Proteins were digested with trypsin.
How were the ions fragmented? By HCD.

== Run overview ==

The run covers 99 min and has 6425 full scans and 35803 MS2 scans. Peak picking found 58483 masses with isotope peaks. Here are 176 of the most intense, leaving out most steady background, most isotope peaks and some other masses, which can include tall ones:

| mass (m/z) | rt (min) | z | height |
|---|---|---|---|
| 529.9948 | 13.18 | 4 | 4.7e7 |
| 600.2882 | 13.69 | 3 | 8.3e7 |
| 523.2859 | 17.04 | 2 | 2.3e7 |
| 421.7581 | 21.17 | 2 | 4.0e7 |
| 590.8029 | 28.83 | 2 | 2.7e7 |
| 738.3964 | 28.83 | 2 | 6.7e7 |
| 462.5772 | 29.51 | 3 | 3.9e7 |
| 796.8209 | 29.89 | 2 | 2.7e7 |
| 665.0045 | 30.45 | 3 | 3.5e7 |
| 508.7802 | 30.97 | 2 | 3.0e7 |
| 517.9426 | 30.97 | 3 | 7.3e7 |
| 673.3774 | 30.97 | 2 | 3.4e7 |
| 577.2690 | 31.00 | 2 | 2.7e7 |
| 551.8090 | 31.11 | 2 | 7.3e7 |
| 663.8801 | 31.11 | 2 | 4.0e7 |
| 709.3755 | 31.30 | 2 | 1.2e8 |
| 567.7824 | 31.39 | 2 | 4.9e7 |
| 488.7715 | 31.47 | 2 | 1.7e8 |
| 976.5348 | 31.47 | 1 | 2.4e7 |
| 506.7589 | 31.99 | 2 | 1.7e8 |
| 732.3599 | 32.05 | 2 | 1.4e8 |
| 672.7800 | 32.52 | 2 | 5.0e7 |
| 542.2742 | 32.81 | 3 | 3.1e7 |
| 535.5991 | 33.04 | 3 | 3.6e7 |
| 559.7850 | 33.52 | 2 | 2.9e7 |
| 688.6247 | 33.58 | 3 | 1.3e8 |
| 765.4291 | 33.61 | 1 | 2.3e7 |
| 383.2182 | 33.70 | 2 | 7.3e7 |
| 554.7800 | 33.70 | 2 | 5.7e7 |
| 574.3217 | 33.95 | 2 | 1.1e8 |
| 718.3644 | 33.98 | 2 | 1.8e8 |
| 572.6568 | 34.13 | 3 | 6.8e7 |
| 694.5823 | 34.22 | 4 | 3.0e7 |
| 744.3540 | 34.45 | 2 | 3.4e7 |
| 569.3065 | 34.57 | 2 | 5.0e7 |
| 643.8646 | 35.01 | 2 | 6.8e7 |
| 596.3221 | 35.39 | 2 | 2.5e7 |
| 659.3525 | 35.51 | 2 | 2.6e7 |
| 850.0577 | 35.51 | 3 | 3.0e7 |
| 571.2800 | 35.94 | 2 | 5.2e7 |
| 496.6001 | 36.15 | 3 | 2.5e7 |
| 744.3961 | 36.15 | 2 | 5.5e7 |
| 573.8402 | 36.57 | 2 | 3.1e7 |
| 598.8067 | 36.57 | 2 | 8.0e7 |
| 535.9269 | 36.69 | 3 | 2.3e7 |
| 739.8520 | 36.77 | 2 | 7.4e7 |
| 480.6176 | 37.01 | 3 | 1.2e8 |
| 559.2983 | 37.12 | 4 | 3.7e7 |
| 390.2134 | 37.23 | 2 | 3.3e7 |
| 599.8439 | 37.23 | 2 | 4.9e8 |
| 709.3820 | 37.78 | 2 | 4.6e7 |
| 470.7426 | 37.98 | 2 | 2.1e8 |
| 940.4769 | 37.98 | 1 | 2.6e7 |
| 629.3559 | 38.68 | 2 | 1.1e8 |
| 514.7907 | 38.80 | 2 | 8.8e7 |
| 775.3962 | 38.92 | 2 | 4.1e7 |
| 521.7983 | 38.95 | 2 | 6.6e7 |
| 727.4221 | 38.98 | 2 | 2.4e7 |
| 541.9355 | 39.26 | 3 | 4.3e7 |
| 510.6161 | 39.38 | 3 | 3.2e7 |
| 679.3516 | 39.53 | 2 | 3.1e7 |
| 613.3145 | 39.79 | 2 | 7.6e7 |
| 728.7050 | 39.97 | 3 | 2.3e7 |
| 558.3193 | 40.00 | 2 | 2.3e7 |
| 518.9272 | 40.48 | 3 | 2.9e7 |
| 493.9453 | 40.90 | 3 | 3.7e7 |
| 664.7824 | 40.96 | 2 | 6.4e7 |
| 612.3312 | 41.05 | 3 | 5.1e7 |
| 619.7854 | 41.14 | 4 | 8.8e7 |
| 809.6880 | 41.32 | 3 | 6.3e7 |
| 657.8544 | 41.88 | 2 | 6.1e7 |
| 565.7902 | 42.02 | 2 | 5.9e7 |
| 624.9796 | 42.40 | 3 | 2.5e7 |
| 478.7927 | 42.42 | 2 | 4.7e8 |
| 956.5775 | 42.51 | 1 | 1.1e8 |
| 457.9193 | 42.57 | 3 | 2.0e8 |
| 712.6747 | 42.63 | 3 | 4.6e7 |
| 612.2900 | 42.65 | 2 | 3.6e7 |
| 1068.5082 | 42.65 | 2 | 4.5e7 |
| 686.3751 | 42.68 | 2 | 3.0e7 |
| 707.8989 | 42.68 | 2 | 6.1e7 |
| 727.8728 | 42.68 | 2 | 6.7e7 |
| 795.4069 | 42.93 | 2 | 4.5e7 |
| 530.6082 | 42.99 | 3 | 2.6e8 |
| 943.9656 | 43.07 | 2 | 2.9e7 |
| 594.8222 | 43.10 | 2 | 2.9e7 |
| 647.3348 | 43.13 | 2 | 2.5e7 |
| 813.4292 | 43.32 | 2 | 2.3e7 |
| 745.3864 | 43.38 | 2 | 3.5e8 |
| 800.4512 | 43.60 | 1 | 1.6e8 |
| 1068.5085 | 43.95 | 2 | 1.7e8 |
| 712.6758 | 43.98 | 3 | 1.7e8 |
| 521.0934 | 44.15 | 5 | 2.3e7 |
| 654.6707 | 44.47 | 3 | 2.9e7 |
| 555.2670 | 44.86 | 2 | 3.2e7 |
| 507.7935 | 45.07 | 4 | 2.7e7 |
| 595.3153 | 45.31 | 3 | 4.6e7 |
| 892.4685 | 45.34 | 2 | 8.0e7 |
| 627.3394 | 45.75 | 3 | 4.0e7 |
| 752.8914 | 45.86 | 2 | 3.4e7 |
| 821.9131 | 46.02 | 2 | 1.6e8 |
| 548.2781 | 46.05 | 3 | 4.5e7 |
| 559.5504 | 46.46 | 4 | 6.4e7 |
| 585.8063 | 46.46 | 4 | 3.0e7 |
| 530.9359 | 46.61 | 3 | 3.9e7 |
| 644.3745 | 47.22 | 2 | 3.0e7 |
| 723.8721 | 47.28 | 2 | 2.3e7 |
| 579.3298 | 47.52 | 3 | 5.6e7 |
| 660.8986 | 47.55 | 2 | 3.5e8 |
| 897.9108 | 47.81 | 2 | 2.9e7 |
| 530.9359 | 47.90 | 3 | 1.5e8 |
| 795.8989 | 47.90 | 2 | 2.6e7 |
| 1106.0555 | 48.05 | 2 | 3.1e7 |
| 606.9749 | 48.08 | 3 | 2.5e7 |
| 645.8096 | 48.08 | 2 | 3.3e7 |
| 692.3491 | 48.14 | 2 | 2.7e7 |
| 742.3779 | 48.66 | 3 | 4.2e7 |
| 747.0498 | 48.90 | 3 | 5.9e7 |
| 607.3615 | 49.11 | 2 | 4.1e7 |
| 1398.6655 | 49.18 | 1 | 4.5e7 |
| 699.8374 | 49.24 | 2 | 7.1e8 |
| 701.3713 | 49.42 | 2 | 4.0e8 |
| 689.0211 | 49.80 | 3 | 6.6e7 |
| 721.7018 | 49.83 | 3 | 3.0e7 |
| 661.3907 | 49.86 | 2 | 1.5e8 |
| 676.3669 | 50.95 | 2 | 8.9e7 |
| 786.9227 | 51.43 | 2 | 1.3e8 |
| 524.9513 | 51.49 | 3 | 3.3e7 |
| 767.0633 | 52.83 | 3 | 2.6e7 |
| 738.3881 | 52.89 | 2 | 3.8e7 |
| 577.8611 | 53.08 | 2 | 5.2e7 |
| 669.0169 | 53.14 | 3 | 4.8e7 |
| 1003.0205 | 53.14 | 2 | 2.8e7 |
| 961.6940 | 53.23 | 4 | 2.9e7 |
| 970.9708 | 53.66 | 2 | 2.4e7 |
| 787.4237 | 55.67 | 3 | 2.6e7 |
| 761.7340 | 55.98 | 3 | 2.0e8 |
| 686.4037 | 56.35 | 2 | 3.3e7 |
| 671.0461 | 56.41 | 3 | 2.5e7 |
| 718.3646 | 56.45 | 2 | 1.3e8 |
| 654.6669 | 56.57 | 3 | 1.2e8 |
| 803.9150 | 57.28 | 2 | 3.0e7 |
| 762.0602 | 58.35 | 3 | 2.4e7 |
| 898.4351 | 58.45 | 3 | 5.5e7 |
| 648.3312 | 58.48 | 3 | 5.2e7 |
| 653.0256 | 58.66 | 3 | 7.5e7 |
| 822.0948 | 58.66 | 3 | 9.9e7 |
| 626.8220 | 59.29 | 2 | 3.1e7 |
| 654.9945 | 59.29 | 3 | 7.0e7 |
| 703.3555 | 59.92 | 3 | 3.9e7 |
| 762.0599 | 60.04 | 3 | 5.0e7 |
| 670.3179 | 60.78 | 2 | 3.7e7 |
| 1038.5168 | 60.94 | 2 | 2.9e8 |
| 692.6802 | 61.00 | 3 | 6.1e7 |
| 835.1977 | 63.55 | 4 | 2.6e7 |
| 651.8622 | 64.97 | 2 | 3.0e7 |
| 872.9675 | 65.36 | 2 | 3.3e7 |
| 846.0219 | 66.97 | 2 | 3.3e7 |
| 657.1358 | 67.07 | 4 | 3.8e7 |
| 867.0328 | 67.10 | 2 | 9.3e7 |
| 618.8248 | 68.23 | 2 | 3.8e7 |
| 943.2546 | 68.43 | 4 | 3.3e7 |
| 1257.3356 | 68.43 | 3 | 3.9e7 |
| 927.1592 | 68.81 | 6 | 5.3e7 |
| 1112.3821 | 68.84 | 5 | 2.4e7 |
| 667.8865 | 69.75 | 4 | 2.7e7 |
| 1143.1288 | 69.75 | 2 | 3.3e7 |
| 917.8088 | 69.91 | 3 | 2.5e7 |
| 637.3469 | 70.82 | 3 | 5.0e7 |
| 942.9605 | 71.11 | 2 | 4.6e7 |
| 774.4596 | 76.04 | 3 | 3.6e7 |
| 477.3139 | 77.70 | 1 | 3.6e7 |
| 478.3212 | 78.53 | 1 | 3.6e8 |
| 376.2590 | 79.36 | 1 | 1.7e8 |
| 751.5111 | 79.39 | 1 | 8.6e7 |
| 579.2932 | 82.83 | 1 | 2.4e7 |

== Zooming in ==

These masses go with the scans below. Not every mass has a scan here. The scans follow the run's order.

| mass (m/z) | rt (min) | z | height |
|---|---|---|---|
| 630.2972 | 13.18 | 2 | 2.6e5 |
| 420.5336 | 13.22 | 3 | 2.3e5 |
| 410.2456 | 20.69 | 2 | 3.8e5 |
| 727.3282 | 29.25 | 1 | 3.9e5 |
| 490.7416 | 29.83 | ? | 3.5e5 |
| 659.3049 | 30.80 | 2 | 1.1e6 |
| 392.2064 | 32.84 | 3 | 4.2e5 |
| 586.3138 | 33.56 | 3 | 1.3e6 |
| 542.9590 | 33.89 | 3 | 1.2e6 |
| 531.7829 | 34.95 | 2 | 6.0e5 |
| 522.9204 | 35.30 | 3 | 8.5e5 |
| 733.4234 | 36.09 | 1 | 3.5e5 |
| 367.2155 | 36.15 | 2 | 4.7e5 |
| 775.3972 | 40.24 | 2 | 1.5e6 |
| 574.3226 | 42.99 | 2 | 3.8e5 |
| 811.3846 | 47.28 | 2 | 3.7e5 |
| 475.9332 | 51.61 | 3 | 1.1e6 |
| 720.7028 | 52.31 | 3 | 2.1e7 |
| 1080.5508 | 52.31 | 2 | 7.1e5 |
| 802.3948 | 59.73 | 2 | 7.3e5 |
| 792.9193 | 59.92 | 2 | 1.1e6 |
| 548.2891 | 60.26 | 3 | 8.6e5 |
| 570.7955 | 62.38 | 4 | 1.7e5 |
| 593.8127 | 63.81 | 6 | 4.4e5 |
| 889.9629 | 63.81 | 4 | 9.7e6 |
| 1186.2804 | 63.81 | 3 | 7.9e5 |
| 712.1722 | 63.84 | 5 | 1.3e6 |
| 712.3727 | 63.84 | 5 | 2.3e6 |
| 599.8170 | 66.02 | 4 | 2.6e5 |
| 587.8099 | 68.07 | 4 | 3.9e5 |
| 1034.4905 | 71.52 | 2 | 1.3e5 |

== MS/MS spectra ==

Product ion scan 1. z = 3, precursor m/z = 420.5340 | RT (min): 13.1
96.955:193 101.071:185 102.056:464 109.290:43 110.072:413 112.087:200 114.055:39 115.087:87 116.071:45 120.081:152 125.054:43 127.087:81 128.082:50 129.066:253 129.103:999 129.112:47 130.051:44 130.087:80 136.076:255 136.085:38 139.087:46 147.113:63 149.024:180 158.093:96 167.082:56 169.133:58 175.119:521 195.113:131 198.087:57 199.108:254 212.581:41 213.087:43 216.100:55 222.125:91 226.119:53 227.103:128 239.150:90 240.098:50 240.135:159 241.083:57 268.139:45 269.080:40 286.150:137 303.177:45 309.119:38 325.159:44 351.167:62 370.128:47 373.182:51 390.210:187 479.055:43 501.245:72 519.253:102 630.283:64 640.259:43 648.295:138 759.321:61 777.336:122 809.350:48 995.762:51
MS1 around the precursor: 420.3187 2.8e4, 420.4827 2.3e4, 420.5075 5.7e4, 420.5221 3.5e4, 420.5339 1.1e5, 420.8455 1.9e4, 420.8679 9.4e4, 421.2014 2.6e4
Matches:
1. PEQKEEESQR: 99%
Ion assignments: 175.119 [y1], 303.177 [y2], 390.210 [y3], 519.253 [y4], 648.295 [y5], 777.336 [y6], 227.103 [b2], 158.093 [y1-NH3], 286.150 [y2-NH3], 373.182 [y3-NH3], 501.245 [y4-H2O], 630.283 [y5-H2O], 759.321 [y6-H2O], 199.108 [a2], 101.071 [Imm-Q], 102.056 [Imm-E], 112.087 [Imm-R-NH3], 129.112 [Imm-R]

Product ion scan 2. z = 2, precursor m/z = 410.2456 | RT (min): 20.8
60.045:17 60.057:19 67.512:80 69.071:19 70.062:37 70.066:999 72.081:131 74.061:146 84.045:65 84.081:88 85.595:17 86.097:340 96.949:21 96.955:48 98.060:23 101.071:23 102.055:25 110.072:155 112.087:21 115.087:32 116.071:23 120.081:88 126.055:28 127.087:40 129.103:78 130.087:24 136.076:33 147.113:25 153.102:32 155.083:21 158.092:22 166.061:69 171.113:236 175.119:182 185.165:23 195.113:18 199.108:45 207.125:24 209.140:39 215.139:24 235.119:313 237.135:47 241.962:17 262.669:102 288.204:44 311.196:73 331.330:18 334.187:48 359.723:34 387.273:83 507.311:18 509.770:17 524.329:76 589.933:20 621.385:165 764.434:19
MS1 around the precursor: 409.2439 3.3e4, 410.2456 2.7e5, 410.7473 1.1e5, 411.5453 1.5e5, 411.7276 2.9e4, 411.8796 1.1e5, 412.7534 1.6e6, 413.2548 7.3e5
Matches:
1. TPPHVIR: 98%
Ion assignments: 175.119 [y1], 288.204 [y2], 387.273 [y3], 524.329 [y4], 262.669 [y4^2], 621.385 [y5], 311.196 [y5^2], 359.723 [y6^2], 199.108 [b2], 158.092 [y1-NH3], 74.061 [a1], 171.113 [a2], 195.113 [int PP], 207.125 [int PH-CO], 209.140 [int HV-CO], 235.119 [int PH], 237.135 [int HV], 334.187 [int PHV], 70.066 [Imm-P], 72.081 [Imm-V], 86.097 [Imm-L/I], 110.072 [Imm-H], 112.087 [Imm-R-NH3]

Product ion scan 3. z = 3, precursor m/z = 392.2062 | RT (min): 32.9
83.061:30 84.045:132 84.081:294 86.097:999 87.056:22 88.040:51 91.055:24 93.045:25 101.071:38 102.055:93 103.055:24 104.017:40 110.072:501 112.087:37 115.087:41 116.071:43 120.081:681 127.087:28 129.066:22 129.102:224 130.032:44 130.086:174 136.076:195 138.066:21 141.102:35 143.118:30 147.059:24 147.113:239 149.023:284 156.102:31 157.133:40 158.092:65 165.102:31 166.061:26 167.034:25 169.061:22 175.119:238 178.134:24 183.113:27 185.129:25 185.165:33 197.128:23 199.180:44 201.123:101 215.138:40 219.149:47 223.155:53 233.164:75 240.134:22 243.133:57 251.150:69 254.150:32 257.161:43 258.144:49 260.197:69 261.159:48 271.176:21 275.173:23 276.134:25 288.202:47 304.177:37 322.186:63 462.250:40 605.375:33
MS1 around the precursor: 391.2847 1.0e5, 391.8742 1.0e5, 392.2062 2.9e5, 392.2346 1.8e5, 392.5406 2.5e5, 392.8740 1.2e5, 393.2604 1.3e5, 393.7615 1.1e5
Matches:
1. ALHLYDC[Propionamide]LR: 45%
Ion assignments: 175.119 [y1], 288.202 [y2], 462.250 [y3], 185.129 [b2], 322.186 [b3], 158.092 [y1-NH3], 271.176 [y2-NH3], 304.177 [b3-H2O], 157.133 [a2], 86.097 [Imm-L/I], 88.040 [Imm-D], 110.072 [Imm-H], 112.087 [Imm-R-NH3], 136.076 [Imm-Y]

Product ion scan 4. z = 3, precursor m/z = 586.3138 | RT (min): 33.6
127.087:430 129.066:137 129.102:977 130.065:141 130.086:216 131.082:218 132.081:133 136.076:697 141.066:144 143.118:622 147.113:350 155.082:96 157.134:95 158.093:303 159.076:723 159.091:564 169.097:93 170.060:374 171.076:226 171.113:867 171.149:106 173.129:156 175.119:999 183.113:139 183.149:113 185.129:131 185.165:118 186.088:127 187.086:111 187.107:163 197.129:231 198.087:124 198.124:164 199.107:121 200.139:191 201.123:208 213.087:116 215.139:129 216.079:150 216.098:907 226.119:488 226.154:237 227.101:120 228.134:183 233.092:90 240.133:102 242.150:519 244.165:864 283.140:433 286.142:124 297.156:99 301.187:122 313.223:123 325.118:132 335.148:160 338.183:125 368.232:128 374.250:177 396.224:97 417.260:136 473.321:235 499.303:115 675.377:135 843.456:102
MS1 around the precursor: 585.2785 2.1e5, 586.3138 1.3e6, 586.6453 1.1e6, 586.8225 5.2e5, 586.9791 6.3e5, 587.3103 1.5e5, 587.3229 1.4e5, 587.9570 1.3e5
Matches: none found

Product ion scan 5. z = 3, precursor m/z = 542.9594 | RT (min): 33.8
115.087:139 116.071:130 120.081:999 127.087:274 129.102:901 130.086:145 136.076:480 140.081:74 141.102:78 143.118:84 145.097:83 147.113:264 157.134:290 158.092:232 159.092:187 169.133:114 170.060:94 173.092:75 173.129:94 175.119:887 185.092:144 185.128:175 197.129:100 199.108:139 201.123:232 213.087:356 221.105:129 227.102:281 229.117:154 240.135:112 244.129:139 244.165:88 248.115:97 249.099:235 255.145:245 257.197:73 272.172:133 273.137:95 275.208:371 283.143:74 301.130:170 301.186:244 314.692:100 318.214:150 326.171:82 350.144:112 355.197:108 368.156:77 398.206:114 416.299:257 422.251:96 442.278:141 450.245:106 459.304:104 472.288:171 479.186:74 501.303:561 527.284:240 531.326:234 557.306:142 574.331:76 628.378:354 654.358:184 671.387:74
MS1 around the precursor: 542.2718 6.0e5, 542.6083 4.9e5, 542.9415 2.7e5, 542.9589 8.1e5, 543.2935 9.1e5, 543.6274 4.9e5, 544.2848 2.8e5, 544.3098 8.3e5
Matches:
1. ALQHYTELPDIK[Carbamyl]R: 55%
Ion assignments: 175.119 [y1], 459.304 [y3], 574.331 [y4], 671.387 [y5], 185.128 [b2], 450.245 [b4], 158.092 [y1-NH3], 442.278 [y3-NH3], 557.306 [y4-NH3], 654.358 [y5-NH3], 157.134 [a2], 422.251 [a4], 326.171 [int LPD], 136.076 [Imm-Y]

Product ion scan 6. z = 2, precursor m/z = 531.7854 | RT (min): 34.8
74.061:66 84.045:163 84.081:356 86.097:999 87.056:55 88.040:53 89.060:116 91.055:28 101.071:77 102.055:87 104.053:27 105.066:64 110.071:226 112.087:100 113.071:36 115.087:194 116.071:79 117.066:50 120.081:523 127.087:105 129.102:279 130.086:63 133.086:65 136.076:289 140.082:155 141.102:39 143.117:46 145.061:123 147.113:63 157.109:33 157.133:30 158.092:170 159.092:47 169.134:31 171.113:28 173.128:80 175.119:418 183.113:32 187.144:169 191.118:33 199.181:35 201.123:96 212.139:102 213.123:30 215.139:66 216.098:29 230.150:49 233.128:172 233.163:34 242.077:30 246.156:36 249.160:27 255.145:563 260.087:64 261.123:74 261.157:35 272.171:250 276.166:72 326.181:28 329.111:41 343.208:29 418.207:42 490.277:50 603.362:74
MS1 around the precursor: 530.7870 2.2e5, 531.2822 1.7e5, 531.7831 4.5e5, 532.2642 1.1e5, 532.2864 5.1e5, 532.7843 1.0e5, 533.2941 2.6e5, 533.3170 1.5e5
Matches:
1. SGDSILFAPR: 90%
Ion assignments: 175.119 [y1], 272.171 [y2], 343.208 [y3], 490.277 [y4], 603.362 [y5], 145.061 [b2], 260.087 [b3], 157.109 [y1-H2O], 158.092 [y1-NH3], 255.145 [y2-NH3], 326.181 [y3-NH3], 242.077 [b3-H2O], 329.111 [b4-H2O], 117.066 [a2], 173.128 [int SI-CO], 183.113 [int SI-H2O], 201.123 [int SI], 233.163 [int LF-CO], 261.157 [int LF], 86.097 [Imm-L/I], 88.040 [Imm-D], 112.087 [Imm-R-NH3], 120.081 [Imm-F]

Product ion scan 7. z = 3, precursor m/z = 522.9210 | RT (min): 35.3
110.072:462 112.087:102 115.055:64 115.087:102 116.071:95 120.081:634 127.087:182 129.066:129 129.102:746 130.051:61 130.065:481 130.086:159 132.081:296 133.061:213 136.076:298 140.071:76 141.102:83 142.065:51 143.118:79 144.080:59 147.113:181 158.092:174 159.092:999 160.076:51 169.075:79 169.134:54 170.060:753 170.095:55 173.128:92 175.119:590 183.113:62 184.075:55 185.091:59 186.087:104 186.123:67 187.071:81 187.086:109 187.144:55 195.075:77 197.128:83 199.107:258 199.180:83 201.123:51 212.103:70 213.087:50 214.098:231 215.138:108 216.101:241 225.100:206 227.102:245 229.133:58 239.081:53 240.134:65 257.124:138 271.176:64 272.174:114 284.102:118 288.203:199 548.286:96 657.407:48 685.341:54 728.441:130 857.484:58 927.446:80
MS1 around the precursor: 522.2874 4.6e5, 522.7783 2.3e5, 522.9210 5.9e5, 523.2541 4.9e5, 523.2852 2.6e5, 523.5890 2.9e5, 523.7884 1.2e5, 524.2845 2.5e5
Matches:
1. WNPELGGQHMELR: 90%
Ion assignments: 175.119 [y1], 288.203 [y2], 548.286 [y4], 685.341 [y5], 927.446 [y8], 158.092 [y1-NH3], 271.176 [y2-NH3], 284.102 [b2-NH3], 110.072 [Imm-H], 112.087 [Imm-R-NH3], 159.092 [Imm-W]

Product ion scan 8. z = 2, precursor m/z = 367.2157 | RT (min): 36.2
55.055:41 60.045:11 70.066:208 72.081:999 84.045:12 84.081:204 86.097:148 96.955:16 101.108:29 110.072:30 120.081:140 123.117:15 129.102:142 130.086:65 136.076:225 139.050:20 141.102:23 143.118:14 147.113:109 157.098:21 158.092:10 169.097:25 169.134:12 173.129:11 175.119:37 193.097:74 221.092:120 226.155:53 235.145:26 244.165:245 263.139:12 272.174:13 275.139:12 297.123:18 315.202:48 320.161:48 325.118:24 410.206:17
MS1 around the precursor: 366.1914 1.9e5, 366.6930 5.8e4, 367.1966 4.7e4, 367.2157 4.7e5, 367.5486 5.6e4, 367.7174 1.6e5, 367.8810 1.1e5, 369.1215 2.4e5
Matches:
1. VGYVAPK: 95%
Ion assignments: 147.113 [y1], 244.165 [y2], 315.202 [y3], 157.098 [b2], 320.161 [b3], 130.086 [y1-NH3], 226.155 [y2-H2O], 129.102 [a2], 141.102 [int AP-CO], 169.097 [int AP], 193.097 [int GY-CO], 221.092 [int GY], 235.145 [int YV-CO], 263.139 [int YV], 70.066 [Imm-P], 72.081 [Imm-V], 84.081 [Imm-K-NH3], 101.108 [Imm-K], 136.076 [Imm-Y]

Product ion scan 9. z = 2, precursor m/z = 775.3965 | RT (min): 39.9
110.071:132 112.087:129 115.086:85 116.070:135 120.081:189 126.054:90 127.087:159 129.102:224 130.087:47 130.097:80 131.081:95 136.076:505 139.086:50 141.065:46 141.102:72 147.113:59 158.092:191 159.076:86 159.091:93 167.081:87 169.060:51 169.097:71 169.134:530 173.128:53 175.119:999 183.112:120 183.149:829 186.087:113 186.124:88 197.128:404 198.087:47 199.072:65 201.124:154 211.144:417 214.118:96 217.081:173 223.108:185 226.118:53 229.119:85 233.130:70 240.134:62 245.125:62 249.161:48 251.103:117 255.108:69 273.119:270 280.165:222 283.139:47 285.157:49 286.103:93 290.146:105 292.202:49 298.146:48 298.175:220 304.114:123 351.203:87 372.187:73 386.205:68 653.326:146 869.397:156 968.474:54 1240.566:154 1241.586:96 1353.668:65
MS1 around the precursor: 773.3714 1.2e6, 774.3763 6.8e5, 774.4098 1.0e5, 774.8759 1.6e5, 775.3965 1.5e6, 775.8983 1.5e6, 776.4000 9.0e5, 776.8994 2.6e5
Matches:
1. VPLSANVSESYLDR: 99%
Ion assignments: 175.119 [y1], 290.146 [y2], 653.326 [y5], 869.397 [y7], 968.474 [y8], 1240.566 [y11], 1353.668 [y12], 197.128 [b2], 158.092 [y1-NH3], 273.119 [y2-NH3], 386.205 [y3-NH3], 292.202 [b3-H2O], 169.134 [a2], 280.165 [int PLS-H2O], 285.157 [int ANV], 286.103 [int SES-H2O], 298.175 [int PLS], 304.114 [int SES], 372.187 [int SANV], 112.087 [Imm-R-NH3], 136.076 [Imm-Y]

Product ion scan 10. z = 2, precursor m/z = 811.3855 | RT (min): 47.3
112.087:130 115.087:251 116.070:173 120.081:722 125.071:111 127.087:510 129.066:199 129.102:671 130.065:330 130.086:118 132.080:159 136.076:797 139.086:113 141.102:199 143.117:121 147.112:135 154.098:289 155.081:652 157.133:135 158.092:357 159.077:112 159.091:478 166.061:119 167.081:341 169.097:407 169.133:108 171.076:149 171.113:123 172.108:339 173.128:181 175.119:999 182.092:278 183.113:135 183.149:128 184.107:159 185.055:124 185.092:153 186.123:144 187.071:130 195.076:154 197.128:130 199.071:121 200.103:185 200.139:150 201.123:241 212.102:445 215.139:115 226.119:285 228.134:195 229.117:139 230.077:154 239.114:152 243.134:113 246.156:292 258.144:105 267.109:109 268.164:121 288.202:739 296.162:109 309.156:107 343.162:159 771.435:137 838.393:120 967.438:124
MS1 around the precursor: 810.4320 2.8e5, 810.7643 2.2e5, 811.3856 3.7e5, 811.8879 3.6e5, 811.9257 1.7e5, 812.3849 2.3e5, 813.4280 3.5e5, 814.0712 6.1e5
Matches:
1. QALDNLEMFQGEAR: 90%
Ion assignments: 175.119 [y1], 246.156 [y2], 838.393 [y7], 967.438 [y8], 200.103 [b2], 158.092 [y1-NH3], 182.092 [b2-H2O], 296.162 [b3-NH3], 172.108 [a2], 343.162 [int LDN], 112.087 [Imm-R-NH3], 120.081 [Imm-F]

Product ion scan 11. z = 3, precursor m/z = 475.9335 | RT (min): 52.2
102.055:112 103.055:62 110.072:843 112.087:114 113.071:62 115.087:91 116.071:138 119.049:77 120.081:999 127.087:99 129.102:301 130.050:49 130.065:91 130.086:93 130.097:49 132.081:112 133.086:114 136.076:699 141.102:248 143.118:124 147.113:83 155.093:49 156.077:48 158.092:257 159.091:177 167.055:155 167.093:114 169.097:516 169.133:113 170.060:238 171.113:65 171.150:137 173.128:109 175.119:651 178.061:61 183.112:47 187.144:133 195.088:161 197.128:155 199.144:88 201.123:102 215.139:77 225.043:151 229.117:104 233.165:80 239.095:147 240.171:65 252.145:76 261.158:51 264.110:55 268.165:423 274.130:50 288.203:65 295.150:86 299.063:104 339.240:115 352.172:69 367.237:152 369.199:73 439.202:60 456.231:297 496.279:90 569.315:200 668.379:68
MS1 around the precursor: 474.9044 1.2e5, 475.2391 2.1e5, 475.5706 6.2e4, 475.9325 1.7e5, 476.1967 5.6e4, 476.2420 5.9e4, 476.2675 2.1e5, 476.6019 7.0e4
Matches:
1. VPAVVEYVLSGHR: 99%
Ion assignments: 175.119 [y1], 369.199 [y3], 456.231 [y4], 569.315 [y5], 668.379 [y6], 197.128 [b2], 268.165 [b3], 367.237 [b4], 158.092 [y1-NH3], 295.150 [y2-NH3], 352.172 [y3-NH3], 439.202 [y4-NH3], 169.133 [a2], 240.171 [a3], 339.240 [a4], 496.279 [int PAVVE], 102.055 [Imm-E], 110.072 [Imm-H], 112.087 [Imm-R-NH3], 136.076 [Imm-Y]

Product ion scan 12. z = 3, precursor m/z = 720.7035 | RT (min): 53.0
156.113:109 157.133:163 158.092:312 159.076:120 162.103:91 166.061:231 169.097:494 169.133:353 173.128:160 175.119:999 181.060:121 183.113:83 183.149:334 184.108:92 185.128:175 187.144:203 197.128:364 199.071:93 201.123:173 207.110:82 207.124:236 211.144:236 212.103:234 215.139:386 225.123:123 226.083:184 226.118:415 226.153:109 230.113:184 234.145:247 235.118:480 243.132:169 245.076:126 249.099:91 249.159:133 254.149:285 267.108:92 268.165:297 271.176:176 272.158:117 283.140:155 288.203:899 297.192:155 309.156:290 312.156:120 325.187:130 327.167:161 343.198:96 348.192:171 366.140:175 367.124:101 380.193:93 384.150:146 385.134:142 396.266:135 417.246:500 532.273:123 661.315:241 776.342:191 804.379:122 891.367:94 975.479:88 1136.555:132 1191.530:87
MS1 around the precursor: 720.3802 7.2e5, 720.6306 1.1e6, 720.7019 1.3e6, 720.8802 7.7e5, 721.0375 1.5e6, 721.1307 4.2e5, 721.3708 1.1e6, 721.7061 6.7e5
Matches:
1. LPAGTIAYLVNRDDEDELR: 99%
Ion assignments: 175.119 [y1], 288.203 [y2], 417.246 [y3], 532.273 [y4], 661.315 [y5], 776.342 [y6], 891.367 [y7], 804.379 [y13^2], 975.479 [y17^2], 211.144 [b2], 158.092 [y1-NH3], 271.176 [y2-NH3], 183.149 [a2], 212.103 [int AGT-H2O], 226.118 [int PAG], 230.113 [int AGT], 327.167 [int PAGT], 343.198 [int AGTI], 348.192 [int IAY]

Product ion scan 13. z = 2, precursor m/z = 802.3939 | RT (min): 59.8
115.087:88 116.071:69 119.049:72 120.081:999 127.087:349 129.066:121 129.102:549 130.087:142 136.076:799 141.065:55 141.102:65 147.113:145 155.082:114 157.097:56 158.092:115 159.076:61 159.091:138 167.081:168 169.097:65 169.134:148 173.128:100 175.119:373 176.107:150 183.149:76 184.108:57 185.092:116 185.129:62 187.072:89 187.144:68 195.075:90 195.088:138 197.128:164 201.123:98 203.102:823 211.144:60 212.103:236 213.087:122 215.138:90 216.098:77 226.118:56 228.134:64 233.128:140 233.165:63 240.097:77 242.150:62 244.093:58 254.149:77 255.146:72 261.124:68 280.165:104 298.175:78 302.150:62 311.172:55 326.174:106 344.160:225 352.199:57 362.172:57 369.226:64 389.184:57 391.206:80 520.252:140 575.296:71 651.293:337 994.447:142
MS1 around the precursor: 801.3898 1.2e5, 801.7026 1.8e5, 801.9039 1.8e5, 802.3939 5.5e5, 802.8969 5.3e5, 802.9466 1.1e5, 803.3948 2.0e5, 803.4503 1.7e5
Matches:
1. HGPVEMPYTLLYPS: 70%
Ion assignments: 203.102 [y2], 195.088 [b2], 391.206 [b4], 520.252 [b5], 651.293 [b6], 185.092 [y2-H2O], 994.447 [b9-H2O], 254.149 [int GPV], 326.174 [int PVE], 344.160 [int PYT-H2O], 362.172 [int PYT], 136.076 [Imm-Y]

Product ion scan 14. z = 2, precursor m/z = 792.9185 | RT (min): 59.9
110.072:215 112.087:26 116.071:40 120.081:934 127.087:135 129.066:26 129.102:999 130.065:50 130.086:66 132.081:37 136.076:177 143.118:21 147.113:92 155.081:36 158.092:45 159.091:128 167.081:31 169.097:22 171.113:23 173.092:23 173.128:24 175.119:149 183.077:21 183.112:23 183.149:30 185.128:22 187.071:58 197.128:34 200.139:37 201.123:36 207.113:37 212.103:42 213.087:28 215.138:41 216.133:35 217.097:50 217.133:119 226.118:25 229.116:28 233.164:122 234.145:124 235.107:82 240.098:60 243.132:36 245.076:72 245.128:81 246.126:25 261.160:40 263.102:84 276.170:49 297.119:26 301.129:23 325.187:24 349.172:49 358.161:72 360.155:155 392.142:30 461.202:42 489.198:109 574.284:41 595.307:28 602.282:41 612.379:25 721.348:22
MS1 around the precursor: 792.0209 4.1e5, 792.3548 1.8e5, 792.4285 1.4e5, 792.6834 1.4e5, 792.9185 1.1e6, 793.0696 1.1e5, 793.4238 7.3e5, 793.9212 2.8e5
Matches: no reliable match

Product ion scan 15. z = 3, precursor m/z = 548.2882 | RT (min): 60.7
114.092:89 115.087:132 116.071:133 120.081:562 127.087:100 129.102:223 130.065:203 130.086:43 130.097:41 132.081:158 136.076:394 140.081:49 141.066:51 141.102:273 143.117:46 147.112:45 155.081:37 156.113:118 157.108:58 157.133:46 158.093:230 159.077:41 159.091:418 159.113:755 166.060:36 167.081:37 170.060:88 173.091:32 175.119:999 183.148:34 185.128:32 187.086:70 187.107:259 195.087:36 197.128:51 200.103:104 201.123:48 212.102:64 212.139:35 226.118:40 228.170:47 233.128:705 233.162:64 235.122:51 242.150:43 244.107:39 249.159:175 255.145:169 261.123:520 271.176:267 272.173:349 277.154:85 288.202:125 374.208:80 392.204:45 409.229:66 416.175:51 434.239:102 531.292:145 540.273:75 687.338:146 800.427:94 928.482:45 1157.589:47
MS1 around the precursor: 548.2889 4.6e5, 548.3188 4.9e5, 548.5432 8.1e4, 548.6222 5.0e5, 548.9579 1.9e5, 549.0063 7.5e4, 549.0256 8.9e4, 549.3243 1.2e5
Matches:
1. SVLWGTAQLFMHPR: 99%
Ion assignments: 175.119 [y1], 272.173 [y2], 409.229 [y3], 540.273 [y4], 687.338 [y5], 800.427 [y6], 928.482 [y7], 1157.589 [y10], 187.107 [b2], 157.108 [y1-H2O], 158.093 [y1-NH3], 255.145 [y2-NH3], 392.204 [y3-NH3], 159.113 [a2], 141.066 [int GT-H2O], 155.081 [int TA-H2O], 159.077 [int GT], 173.091 [int TA], 200.103 [int AQ], 242.150 [int QL], 244.107 [int WG], 416.175 [int FMH], 120.081 [Imm-F], 159.091 [Imm-W]

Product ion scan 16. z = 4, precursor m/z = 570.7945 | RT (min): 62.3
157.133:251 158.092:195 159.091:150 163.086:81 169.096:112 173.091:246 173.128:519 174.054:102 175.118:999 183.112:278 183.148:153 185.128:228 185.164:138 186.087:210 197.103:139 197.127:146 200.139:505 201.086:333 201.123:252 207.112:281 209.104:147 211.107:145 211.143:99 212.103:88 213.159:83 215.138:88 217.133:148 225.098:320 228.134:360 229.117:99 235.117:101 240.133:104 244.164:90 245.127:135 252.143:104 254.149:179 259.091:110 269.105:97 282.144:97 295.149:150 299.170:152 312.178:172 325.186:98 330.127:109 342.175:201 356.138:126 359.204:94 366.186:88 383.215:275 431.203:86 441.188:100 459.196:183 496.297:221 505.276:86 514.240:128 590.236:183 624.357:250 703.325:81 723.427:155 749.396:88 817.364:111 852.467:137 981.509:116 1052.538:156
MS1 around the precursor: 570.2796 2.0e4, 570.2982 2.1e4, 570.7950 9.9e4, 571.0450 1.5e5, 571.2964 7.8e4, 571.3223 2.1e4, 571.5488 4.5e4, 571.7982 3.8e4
Matches:
1. SFSHMLNLANLAEEVQIAHR: 90%
Ion assignments: 175.118 [y1], 312.178 [y2], 383.215 [y3], 496.297 [y4], 624.357 [y5], 723.427 [y6], 852.467 [y7], 981.509 [y8], 1052.538 [y9], 459.196 [b4], 590.236 [b5], 703.325 [b6], 817.364 [b7], 158.092 [y1-NH3], 295.149 [y2-NH3], 366.186 [y3-NH3], 441.188 [b4-H2O], 207.112 [a2], 431.203 [a4], 299.170 [int NLA], 330.127 [int AEE], 356.138 [int SHM]

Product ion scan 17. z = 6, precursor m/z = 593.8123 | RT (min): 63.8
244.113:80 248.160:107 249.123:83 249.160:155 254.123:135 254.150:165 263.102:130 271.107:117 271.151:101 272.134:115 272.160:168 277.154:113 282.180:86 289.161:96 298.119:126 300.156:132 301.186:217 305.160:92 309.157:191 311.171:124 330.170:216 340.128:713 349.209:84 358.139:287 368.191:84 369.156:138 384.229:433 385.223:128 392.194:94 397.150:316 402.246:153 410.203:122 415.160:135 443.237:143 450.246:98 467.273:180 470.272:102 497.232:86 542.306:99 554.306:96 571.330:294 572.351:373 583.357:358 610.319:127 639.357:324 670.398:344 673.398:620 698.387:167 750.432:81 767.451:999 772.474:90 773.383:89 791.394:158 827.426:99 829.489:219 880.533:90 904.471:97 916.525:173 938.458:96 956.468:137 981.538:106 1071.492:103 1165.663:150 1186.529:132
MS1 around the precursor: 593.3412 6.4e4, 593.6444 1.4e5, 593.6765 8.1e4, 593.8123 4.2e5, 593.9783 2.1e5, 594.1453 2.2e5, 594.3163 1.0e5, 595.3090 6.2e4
Matches:
1. IPAGTTSYLVNQDDEEDLRVVDFVIPVNRPGK selected as M+1: 90%
Ion assignments: 301.186 [y3], 571.330 [y5], 670.398 [y6], 767.451 [y7], 384.229 [y7^2], 880.533 [y8], 282.180 [b3], 791.394 [b8], 904.471 [b9], 554.306 [y5-NH3], 610.319 [b7-H2O], 773.383 [b8-H2O], 311.171 [int PVN], 467.273 [int PVNR], 470.272 [int RVVD]

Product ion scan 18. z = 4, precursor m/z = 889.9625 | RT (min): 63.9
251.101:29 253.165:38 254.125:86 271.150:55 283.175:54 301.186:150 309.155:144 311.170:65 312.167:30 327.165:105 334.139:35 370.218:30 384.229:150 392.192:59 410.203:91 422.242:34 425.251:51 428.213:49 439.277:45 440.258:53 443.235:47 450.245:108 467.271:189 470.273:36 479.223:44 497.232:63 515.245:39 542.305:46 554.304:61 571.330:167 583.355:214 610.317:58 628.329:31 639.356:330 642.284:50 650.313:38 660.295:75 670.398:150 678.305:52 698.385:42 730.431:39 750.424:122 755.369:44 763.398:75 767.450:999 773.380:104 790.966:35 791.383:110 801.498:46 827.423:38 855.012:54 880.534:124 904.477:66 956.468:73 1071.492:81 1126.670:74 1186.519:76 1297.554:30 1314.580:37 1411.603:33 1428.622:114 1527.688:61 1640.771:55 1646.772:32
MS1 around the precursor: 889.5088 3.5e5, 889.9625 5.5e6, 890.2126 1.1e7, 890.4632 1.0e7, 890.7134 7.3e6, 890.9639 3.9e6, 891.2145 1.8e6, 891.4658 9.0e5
Matches:
1. IPAGTTSYLVNQDDEEDLRVVDFVIPVNRPGK: 90%
Ion assignments: 301.186 [y3], 571.330 [y5], 670.398 [y6], 767.450 [y7], 384.229 [y7^2], 880.534 [y8], 1126.670 [y10], 855.012 [y15^2], 628.329 [b7], 904.477 [b9], 283.175 [y3-H2O], 439.277 [y4-H2O], 554.304 [y5-NH3], 750.424 [y7-NH3], 422.242 [b5-H2O], 610.317 [b7-H2O], 773.380 [b8-H2O], 251.101 [int SY], 271.150 [int NR], 311.170 [int PVN], 327.165 [int PAGT], 370.218 [int VNR], 428.213 [int PAGTT], 467.271 [int PVNR], 470.273 [int RVVD], 515.245 [int PAGTTS]

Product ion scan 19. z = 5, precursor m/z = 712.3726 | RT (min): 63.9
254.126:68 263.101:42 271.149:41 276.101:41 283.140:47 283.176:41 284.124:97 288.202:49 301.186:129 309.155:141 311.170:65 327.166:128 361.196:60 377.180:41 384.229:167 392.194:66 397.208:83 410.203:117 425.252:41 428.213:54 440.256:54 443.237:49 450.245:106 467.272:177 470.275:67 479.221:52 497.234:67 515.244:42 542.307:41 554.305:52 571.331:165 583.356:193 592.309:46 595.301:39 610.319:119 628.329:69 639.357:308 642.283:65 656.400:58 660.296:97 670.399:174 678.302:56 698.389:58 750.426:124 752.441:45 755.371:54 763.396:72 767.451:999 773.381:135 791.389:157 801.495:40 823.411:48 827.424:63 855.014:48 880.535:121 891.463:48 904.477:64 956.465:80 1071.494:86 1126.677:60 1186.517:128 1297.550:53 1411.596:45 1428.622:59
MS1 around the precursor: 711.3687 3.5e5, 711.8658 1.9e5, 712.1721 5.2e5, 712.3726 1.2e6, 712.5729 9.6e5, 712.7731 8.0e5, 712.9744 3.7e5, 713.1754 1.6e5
Matches:
1. IPAGTTSYLVNQDDEEDLRVVDFVIPVNRPGK selected as M+1: 90%
Ion assignments: 301.186 [y3], 571.331 [y5], 670.399 [y6], 767.451 [y7], 384.229 [y7^2], 880.535 [y8], 1126.677 [y10], 855.014 [y15^2], 628.329 [b7], 791.389 [b8], 904.477 [b9], 283.176 [y3-H2O], 554.305 [y5-NH3], 750.426 [y7-NH3], 610.319 [b7-H2O], 773.381 [b8-H2O], 763.396 [a8], 263.101 [int DF], 271.149 [int NR], 311.170 [int PVN], 327.166 [int PAGT], 428.213 [int PAGTT], 467.272 [int PVNR], 470.275 [int RVVD], 515.244 [int PAGTTS]

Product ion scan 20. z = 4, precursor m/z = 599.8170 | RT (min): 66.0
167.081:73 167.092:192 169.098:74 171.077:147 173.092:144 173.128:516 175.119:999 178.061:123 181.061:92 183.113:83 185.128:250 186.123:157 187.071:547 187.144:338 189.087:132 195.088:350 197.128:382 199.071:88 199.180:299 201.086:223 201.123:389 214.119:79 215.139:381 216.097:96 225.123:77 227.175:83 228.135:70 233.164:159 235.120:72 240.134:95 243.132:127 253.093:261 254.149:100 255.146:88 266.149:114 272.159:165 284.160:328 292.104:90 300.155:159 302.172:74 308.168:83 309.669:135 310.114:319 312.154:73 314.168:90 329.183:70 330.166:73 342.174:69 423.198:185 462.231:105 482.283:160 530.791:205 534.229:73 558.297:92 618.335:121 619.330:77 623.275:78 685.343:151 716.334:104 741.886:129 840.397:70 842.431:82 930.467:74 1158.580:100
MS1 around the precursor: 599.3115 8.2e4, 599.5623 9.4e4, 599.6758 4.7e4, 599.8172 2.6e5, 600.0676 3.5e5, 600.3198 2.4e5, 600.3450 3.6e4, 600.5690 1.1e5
Matches:
1. GEILTSLAELGHDLTLDEASRR: 90%
Ion assignments: 175.119 [y1], 618.335 [y5], 309.669 [y5^2], 530.791 [y9^2], 685.343 [y12^2], 741.886 [y13^2], 187.071 [b2], 300.155 [b3], 716.334 [y6-NH3], 930.467 [y8-NH3], 1158.580 [y10-NH3], 272.159 [a3], 284.160 [int LTS-H2O], 302.172 [int LTS], 310.114 [int GHD], 312.154 [int DLT-H2O], 314.168 [int LAE], 330.166 [int DLT], 423.198 [int LGHD]

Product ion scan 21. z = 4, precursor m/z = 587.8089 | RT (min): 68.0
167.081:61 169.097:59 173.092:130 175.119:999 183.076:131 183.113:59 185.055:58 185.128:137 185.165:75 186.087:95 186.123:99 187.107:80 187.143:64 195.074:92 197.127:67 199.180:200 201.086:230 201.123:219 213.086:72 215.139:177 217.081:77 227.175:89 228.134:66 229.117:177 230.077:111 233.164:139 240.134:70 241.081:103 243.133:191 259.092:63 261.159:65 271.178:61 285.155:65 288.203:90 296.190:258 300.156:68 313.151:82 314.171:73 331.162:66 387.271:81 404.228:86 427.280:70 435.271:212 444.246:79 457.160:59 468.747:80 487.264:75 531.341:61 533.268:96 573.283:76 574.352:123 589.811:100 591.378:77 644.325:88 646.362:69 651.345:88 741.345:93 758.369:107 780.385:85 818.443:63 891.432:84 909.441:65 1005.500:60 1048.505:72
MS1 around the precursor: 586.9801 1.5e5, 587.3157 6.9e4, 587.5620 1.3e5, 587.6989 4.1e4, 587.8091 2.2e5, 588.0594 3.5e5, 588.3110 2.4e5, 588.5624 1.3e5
Matches:
1. KSDLEANVEALIQ[Deamidated]ETDFLRR: 98%
Ion assignments: 175.119 [y1], 591.378 [y4], 296.190 [y4^2], 404.228 [y6^2], 468.747 [y7^2], 533.268 [y8^2], 589.811 [y9^2], 646.362 [y10^2], 331.162 [b3], 444.246 [b4], 573.283 [b5], 644.325 [b6], 758.369 [b7], 427.280 [y3-NH3], 574.352 [y4-NH3], 1048.505 [y8-NH3], 313.151 [b3-H2O], 741.345 [b7-NH3], 285.155 [int ANV], 300.156 [int VEA], 314.171 [int LEA]

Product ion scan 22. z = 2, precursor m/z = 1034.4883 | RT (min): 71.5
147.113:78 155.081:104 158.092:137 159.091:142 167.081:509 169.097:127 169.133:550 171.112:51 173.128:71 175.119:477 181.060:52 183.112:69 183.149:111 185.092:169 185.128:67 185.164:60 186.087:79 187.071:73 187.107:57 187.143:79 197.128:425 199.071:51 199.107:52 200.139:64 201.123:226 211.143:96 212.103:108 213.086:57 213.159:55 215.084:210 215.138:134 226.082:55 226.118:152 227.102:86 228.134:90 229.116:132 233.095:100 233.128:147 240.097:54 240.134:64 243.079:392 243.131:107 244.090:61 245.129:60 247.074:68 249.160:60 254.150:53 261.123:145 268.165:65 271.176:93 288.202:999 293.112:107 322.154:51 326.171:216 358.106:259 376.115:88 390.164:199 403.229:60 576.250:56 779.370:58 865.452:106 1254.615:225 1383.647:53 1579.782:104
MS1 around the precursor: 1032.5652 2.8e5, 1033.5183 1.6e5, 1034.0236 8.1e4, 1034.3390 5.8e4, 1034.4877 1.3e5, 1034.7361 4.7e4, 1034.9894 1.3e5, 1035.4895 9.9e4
Matches:
1. EMDLPVEPYEWYLDLR: 99%
Ion assignments: 175.119 [y1], 288.202 [y2], 403.229 [y3], 865.452 [y6], 1254.615 [y9], 1383.647 [y10], 1579.782 [y12], 376.115 [b3], 158.092 [y1-NH3], 271.176 [y2-NH3], 243.079 [b2-H2O], 358.106 [b3-H2O], 233.095 [a2], 326.171 [int DLP], 390.164 [int EPY], 159.091 [Imm-W]

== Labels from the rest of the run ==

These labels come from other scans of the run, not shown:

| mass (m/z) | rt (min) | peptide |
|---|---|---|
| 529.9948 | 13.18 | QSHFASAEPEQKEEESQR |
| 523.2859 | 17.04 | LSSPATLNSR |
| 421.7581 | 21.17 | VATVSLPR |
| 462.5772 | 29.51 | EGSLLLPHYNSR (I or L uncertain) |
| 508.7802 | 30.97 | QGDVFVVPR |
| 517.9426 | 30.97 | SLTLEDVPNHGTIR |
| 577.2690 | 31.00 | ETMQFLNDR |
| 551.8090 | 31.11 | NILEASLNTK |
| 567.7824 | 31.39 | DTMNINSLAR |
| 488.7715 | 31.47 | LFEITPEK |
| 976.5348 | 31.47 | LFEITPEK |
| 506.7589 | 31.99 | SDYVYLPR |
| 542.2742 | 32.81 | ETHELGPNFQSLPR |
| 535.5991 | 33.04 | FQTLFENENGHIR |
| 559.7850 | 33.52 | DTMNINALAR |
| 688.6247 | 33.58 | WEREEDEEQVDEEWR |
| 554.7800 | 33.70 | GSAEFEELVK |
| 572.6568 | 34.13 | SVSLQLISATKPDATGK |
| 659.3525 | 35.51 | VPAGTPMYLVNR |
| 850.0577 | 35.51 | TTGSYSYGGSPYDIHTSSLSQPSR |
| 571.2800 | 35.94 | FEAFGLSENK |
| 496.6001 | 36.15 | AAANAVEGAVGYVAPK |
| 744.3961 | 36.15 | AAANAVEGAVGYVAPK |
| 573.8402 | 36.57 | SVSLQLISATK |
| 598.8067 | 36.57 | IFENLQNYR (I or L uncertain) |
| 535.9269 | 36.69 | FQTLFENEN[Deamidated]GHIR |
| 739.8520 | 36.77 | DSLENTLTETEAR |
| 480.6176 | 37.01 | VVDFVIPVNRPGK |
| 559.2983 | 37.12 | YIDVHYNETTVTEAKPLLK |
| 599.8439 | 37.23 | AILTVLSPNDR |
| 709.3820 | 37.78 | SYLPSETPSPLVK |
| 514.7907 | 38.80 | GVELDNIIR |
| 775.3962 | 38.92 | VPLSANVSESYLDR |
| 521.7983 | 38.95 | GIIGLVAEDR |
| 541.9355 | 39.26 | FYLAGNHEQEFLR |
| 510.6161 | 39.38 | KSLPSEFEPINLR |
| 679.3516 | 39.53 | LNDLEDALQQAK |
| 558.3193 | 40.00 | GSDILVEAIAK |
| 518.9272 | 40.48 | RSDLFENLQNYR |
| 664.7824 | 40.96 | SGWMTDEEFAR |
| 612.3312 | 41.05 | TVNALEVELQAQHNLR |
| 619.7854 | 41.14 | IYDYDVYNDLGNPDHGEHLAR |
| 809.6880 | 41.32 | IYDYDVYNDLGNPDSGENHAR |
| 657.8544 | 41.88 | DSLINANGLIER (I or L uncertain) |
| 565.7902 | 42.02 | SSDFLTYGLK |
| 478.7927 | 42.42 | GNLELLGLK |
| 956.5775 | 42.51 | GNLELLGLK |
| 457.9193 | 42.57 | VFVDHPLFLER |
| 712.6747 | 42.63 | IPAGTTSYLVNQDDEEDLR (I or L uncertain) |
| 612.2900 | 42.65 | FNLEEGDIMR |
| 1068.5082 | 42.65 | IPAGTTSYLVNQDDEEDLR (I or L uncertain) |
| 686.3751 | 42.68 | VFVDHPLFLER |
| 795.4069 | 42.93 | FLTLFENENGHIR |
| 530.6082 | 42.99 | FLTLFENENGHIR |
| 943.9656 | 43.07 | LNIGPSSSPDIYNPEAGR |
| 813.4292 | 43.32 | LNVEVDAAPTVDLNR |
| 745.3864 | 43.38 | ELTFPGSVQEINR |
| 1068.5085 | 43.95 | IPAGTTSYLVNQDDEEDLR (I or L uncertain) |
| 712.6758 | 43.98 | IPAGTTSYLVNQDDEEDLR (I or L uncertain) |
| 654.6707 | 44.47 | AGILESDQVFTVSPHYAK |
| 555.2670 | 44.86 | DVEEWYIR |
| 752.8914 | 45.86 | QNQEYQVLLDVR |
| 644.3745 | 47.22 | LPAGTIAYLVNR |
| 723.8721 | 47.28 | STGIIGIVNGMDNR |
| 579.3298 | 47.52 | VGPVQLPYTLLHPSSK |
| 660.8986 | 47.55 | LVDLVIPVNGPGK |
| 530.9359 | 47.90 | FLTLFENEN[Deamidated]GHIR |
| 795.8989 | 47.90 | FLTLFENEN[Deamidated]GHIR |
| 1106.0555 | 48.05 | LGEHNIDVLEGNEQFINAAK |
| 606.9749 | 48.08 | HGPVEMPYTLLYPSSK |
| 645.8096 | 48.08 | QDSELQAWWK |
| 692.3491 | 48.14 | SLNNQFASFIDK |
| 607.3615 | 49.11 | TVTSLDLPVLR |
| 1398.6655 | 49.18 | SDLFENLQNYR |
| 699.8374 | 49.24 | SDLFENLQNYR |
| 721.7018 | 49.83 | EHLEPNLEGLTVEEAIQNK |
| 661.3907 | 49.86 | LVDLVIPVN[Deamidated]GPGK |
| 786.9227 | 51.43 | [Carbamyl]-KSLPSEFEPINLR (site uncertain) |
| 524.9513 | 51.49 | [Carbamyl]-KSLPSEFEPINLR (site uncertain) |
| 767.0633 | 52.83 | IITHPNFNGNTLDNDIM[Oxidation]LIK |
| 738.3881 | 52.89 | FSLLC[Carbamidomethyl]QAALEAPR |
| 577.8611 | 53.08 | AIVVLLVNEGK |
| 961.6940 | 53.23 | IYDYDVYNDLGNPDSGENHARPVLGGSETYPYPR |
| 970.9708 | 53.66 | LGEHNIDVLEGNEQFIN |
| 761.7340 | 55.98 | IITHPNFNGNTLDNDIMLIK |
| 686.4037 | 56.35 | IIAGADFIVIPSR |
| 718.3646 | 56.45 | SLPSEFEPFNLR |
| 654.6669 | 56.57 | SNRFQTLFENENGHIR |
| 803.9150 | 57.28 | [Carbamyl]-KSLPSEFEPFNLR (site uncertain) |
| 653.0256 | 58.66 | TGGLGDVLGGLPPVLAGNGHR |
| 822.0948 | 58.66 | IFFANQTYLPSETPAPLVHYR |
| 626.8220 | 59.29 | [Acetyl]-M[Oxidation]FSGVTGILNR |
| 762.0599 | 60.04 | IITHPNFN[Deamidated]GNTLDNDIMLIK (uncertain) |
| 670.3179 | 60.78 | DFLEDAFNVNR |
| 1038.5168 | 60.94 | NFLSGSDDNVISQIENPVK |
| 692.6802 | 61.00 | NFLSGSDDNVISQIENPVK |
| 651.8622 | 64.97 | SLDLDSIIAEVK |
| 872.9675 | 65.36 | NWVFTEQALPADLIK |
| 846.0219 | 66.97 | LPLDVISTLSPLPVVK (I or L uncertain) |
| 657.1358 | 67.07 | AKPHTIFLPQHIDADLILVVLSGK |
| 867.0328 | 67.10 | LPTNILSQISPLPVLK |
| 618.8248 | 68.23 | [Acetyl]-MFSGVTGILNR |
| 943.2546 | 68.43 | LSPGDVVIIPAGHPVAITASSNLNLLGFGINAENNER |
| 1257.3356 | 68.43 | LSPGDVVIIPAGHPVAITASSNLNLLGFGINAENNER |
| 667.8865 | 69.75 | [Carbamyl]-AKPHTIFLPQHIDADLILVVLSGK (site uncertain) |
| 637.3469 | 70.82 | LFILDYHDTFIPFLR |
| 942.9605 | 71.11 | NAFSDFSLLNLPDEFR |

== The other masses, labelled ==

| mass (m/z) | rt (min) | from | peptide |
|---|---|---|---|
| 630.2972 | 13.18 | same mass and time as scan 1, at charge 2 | PEQKEEESQR |
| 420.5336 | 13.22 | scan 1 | PEQKEEESQR |
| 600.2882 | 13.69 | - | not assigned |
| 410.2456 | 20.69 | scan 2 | TPPHVIR |
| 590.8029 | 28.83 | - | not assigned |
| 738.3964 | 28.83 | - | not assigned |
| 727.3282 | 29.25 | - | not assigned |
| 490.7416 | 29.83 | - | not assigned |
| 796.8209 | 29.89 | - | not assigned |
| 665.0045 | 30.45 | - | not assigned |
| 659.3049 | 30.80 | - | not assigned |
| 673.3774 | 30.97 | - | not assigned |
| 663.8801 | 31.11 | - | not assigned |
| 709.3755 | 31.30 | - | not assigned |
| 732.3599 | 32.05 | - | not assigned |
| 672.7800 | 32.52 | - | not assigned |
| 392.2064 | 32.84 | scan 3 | ALHLYDC[Propionamide]LR (only a guess) |
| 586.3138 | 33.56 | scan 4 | not assigned |
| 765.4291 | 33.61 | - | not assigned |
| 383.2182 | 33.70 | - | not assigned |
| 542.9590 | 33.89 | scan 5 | ALQHYTELPDIK[Carbamyl]R (uncertain) |
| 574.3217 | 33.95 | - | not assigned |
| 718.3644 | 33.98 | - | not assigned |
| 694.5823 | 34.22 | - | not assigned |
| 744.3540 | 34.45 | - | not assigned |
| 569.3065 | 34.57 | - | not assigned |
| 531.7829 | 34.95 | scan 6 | SGDSILFAPR |
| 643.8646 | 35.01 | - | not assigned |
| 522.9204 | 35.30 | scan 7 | WNPELGGQHMELR |
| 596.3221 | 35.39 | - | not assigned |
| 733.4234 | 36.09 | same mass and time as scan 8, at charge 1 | VGYVAPK |
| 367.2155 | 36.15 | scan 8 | VGYVAPK |
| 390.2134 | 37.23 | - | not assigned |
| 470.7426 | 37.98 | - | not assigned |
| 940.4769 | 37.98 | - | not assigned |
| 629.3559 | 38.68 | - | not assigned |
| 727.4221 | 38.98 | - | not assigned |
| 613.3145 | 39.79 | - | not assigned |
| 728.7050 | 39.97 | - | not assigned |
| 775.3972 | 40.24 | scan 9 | VPLSANVSESYLDR |
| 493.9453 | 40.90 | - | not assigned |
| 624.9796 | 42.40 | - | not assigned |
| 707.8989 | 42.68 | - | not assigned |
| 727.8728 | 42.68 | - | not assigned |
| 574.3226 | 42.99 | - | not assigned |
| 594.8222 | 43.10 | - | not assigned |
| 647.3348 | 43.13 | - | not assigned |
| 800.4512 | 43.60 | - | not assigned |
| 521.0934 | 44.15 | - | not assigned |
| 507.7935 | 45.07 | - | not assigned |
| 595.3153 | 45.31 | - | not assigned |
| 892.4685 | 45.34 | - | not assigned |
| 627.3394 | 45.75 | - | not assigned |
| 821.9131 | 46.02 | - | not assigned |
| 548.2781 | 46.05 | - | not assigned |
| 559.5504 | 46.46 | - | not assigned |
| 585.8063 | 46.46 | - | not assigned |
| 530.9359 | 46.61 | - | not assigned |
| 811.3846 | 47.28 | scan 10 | QALDNLEMFQGEAR |
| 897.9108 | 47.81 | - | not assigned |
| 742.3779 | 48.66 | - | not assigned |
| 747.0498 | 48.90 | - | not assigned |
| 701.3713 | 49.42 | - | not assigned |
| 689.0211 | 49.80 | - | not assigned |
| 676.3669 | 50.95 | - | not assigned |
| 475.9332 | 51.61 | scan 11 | VPAVVEYVLSGHR |
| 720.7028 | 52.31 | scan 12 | LPAGTIAYLVNRDDEDELR |
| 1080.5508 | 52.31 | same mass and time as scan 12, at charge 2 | LPAGTIAYLVNRDDEDELR |
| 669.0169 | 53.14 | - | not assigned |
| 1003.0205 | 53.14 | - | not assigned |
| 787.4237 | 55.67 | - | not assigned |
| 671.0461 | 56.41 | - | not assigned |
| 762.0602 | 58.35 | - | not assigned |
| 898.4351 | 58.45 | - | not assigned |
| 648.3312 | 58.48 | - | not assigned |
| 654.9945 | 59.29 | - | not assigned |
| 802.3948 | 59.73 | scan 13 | HGPVEMPYTLLYPS (uncertain) |
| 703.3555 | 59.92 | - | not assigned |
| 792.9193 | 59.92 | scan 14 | not assigned |
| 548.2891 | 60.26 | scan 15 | SVLWGTAQLFMHPR |
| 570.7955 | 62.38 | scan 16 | SFSHMLNLANLAEEVQIAHR |
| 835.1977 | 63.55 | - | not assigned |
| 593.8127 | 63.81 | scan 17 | IPAGTTSYLVNQDDEEDLRVVDFVIPVNRPGK selected as M+1 |
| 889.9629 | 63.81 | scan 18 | IPAGTTSYLVNQDDEEDLRVVDFVIPVNRPGK |
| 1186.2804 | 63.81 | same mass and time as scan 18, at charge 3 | IPAGTTSYLVNQDDEEDLRVVDFVIPVNRPGK |
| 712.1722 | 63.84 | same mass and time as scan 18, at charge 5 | IPAGTTSYLVNQDDEEDLRVVDFVIPVNRPGK |
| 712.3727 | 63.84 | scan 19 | IPAGTTSYLVNQDDEEDLRVVDFVIPVNRPGK selected as M+1 |
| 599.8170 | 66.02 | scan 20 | GEILTSLAELGHDLTLDEASRR |
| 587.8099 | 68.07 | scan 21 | KSDLEANVEALIQ[Deamidated]ETDFLRR |
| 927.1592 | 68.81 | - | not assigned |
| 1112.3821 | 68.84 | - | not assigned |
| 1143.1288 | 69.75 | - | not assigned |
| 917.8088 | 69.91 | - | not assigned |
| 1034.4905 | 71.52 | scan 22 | EMDLPVEPYEWYLDLR |
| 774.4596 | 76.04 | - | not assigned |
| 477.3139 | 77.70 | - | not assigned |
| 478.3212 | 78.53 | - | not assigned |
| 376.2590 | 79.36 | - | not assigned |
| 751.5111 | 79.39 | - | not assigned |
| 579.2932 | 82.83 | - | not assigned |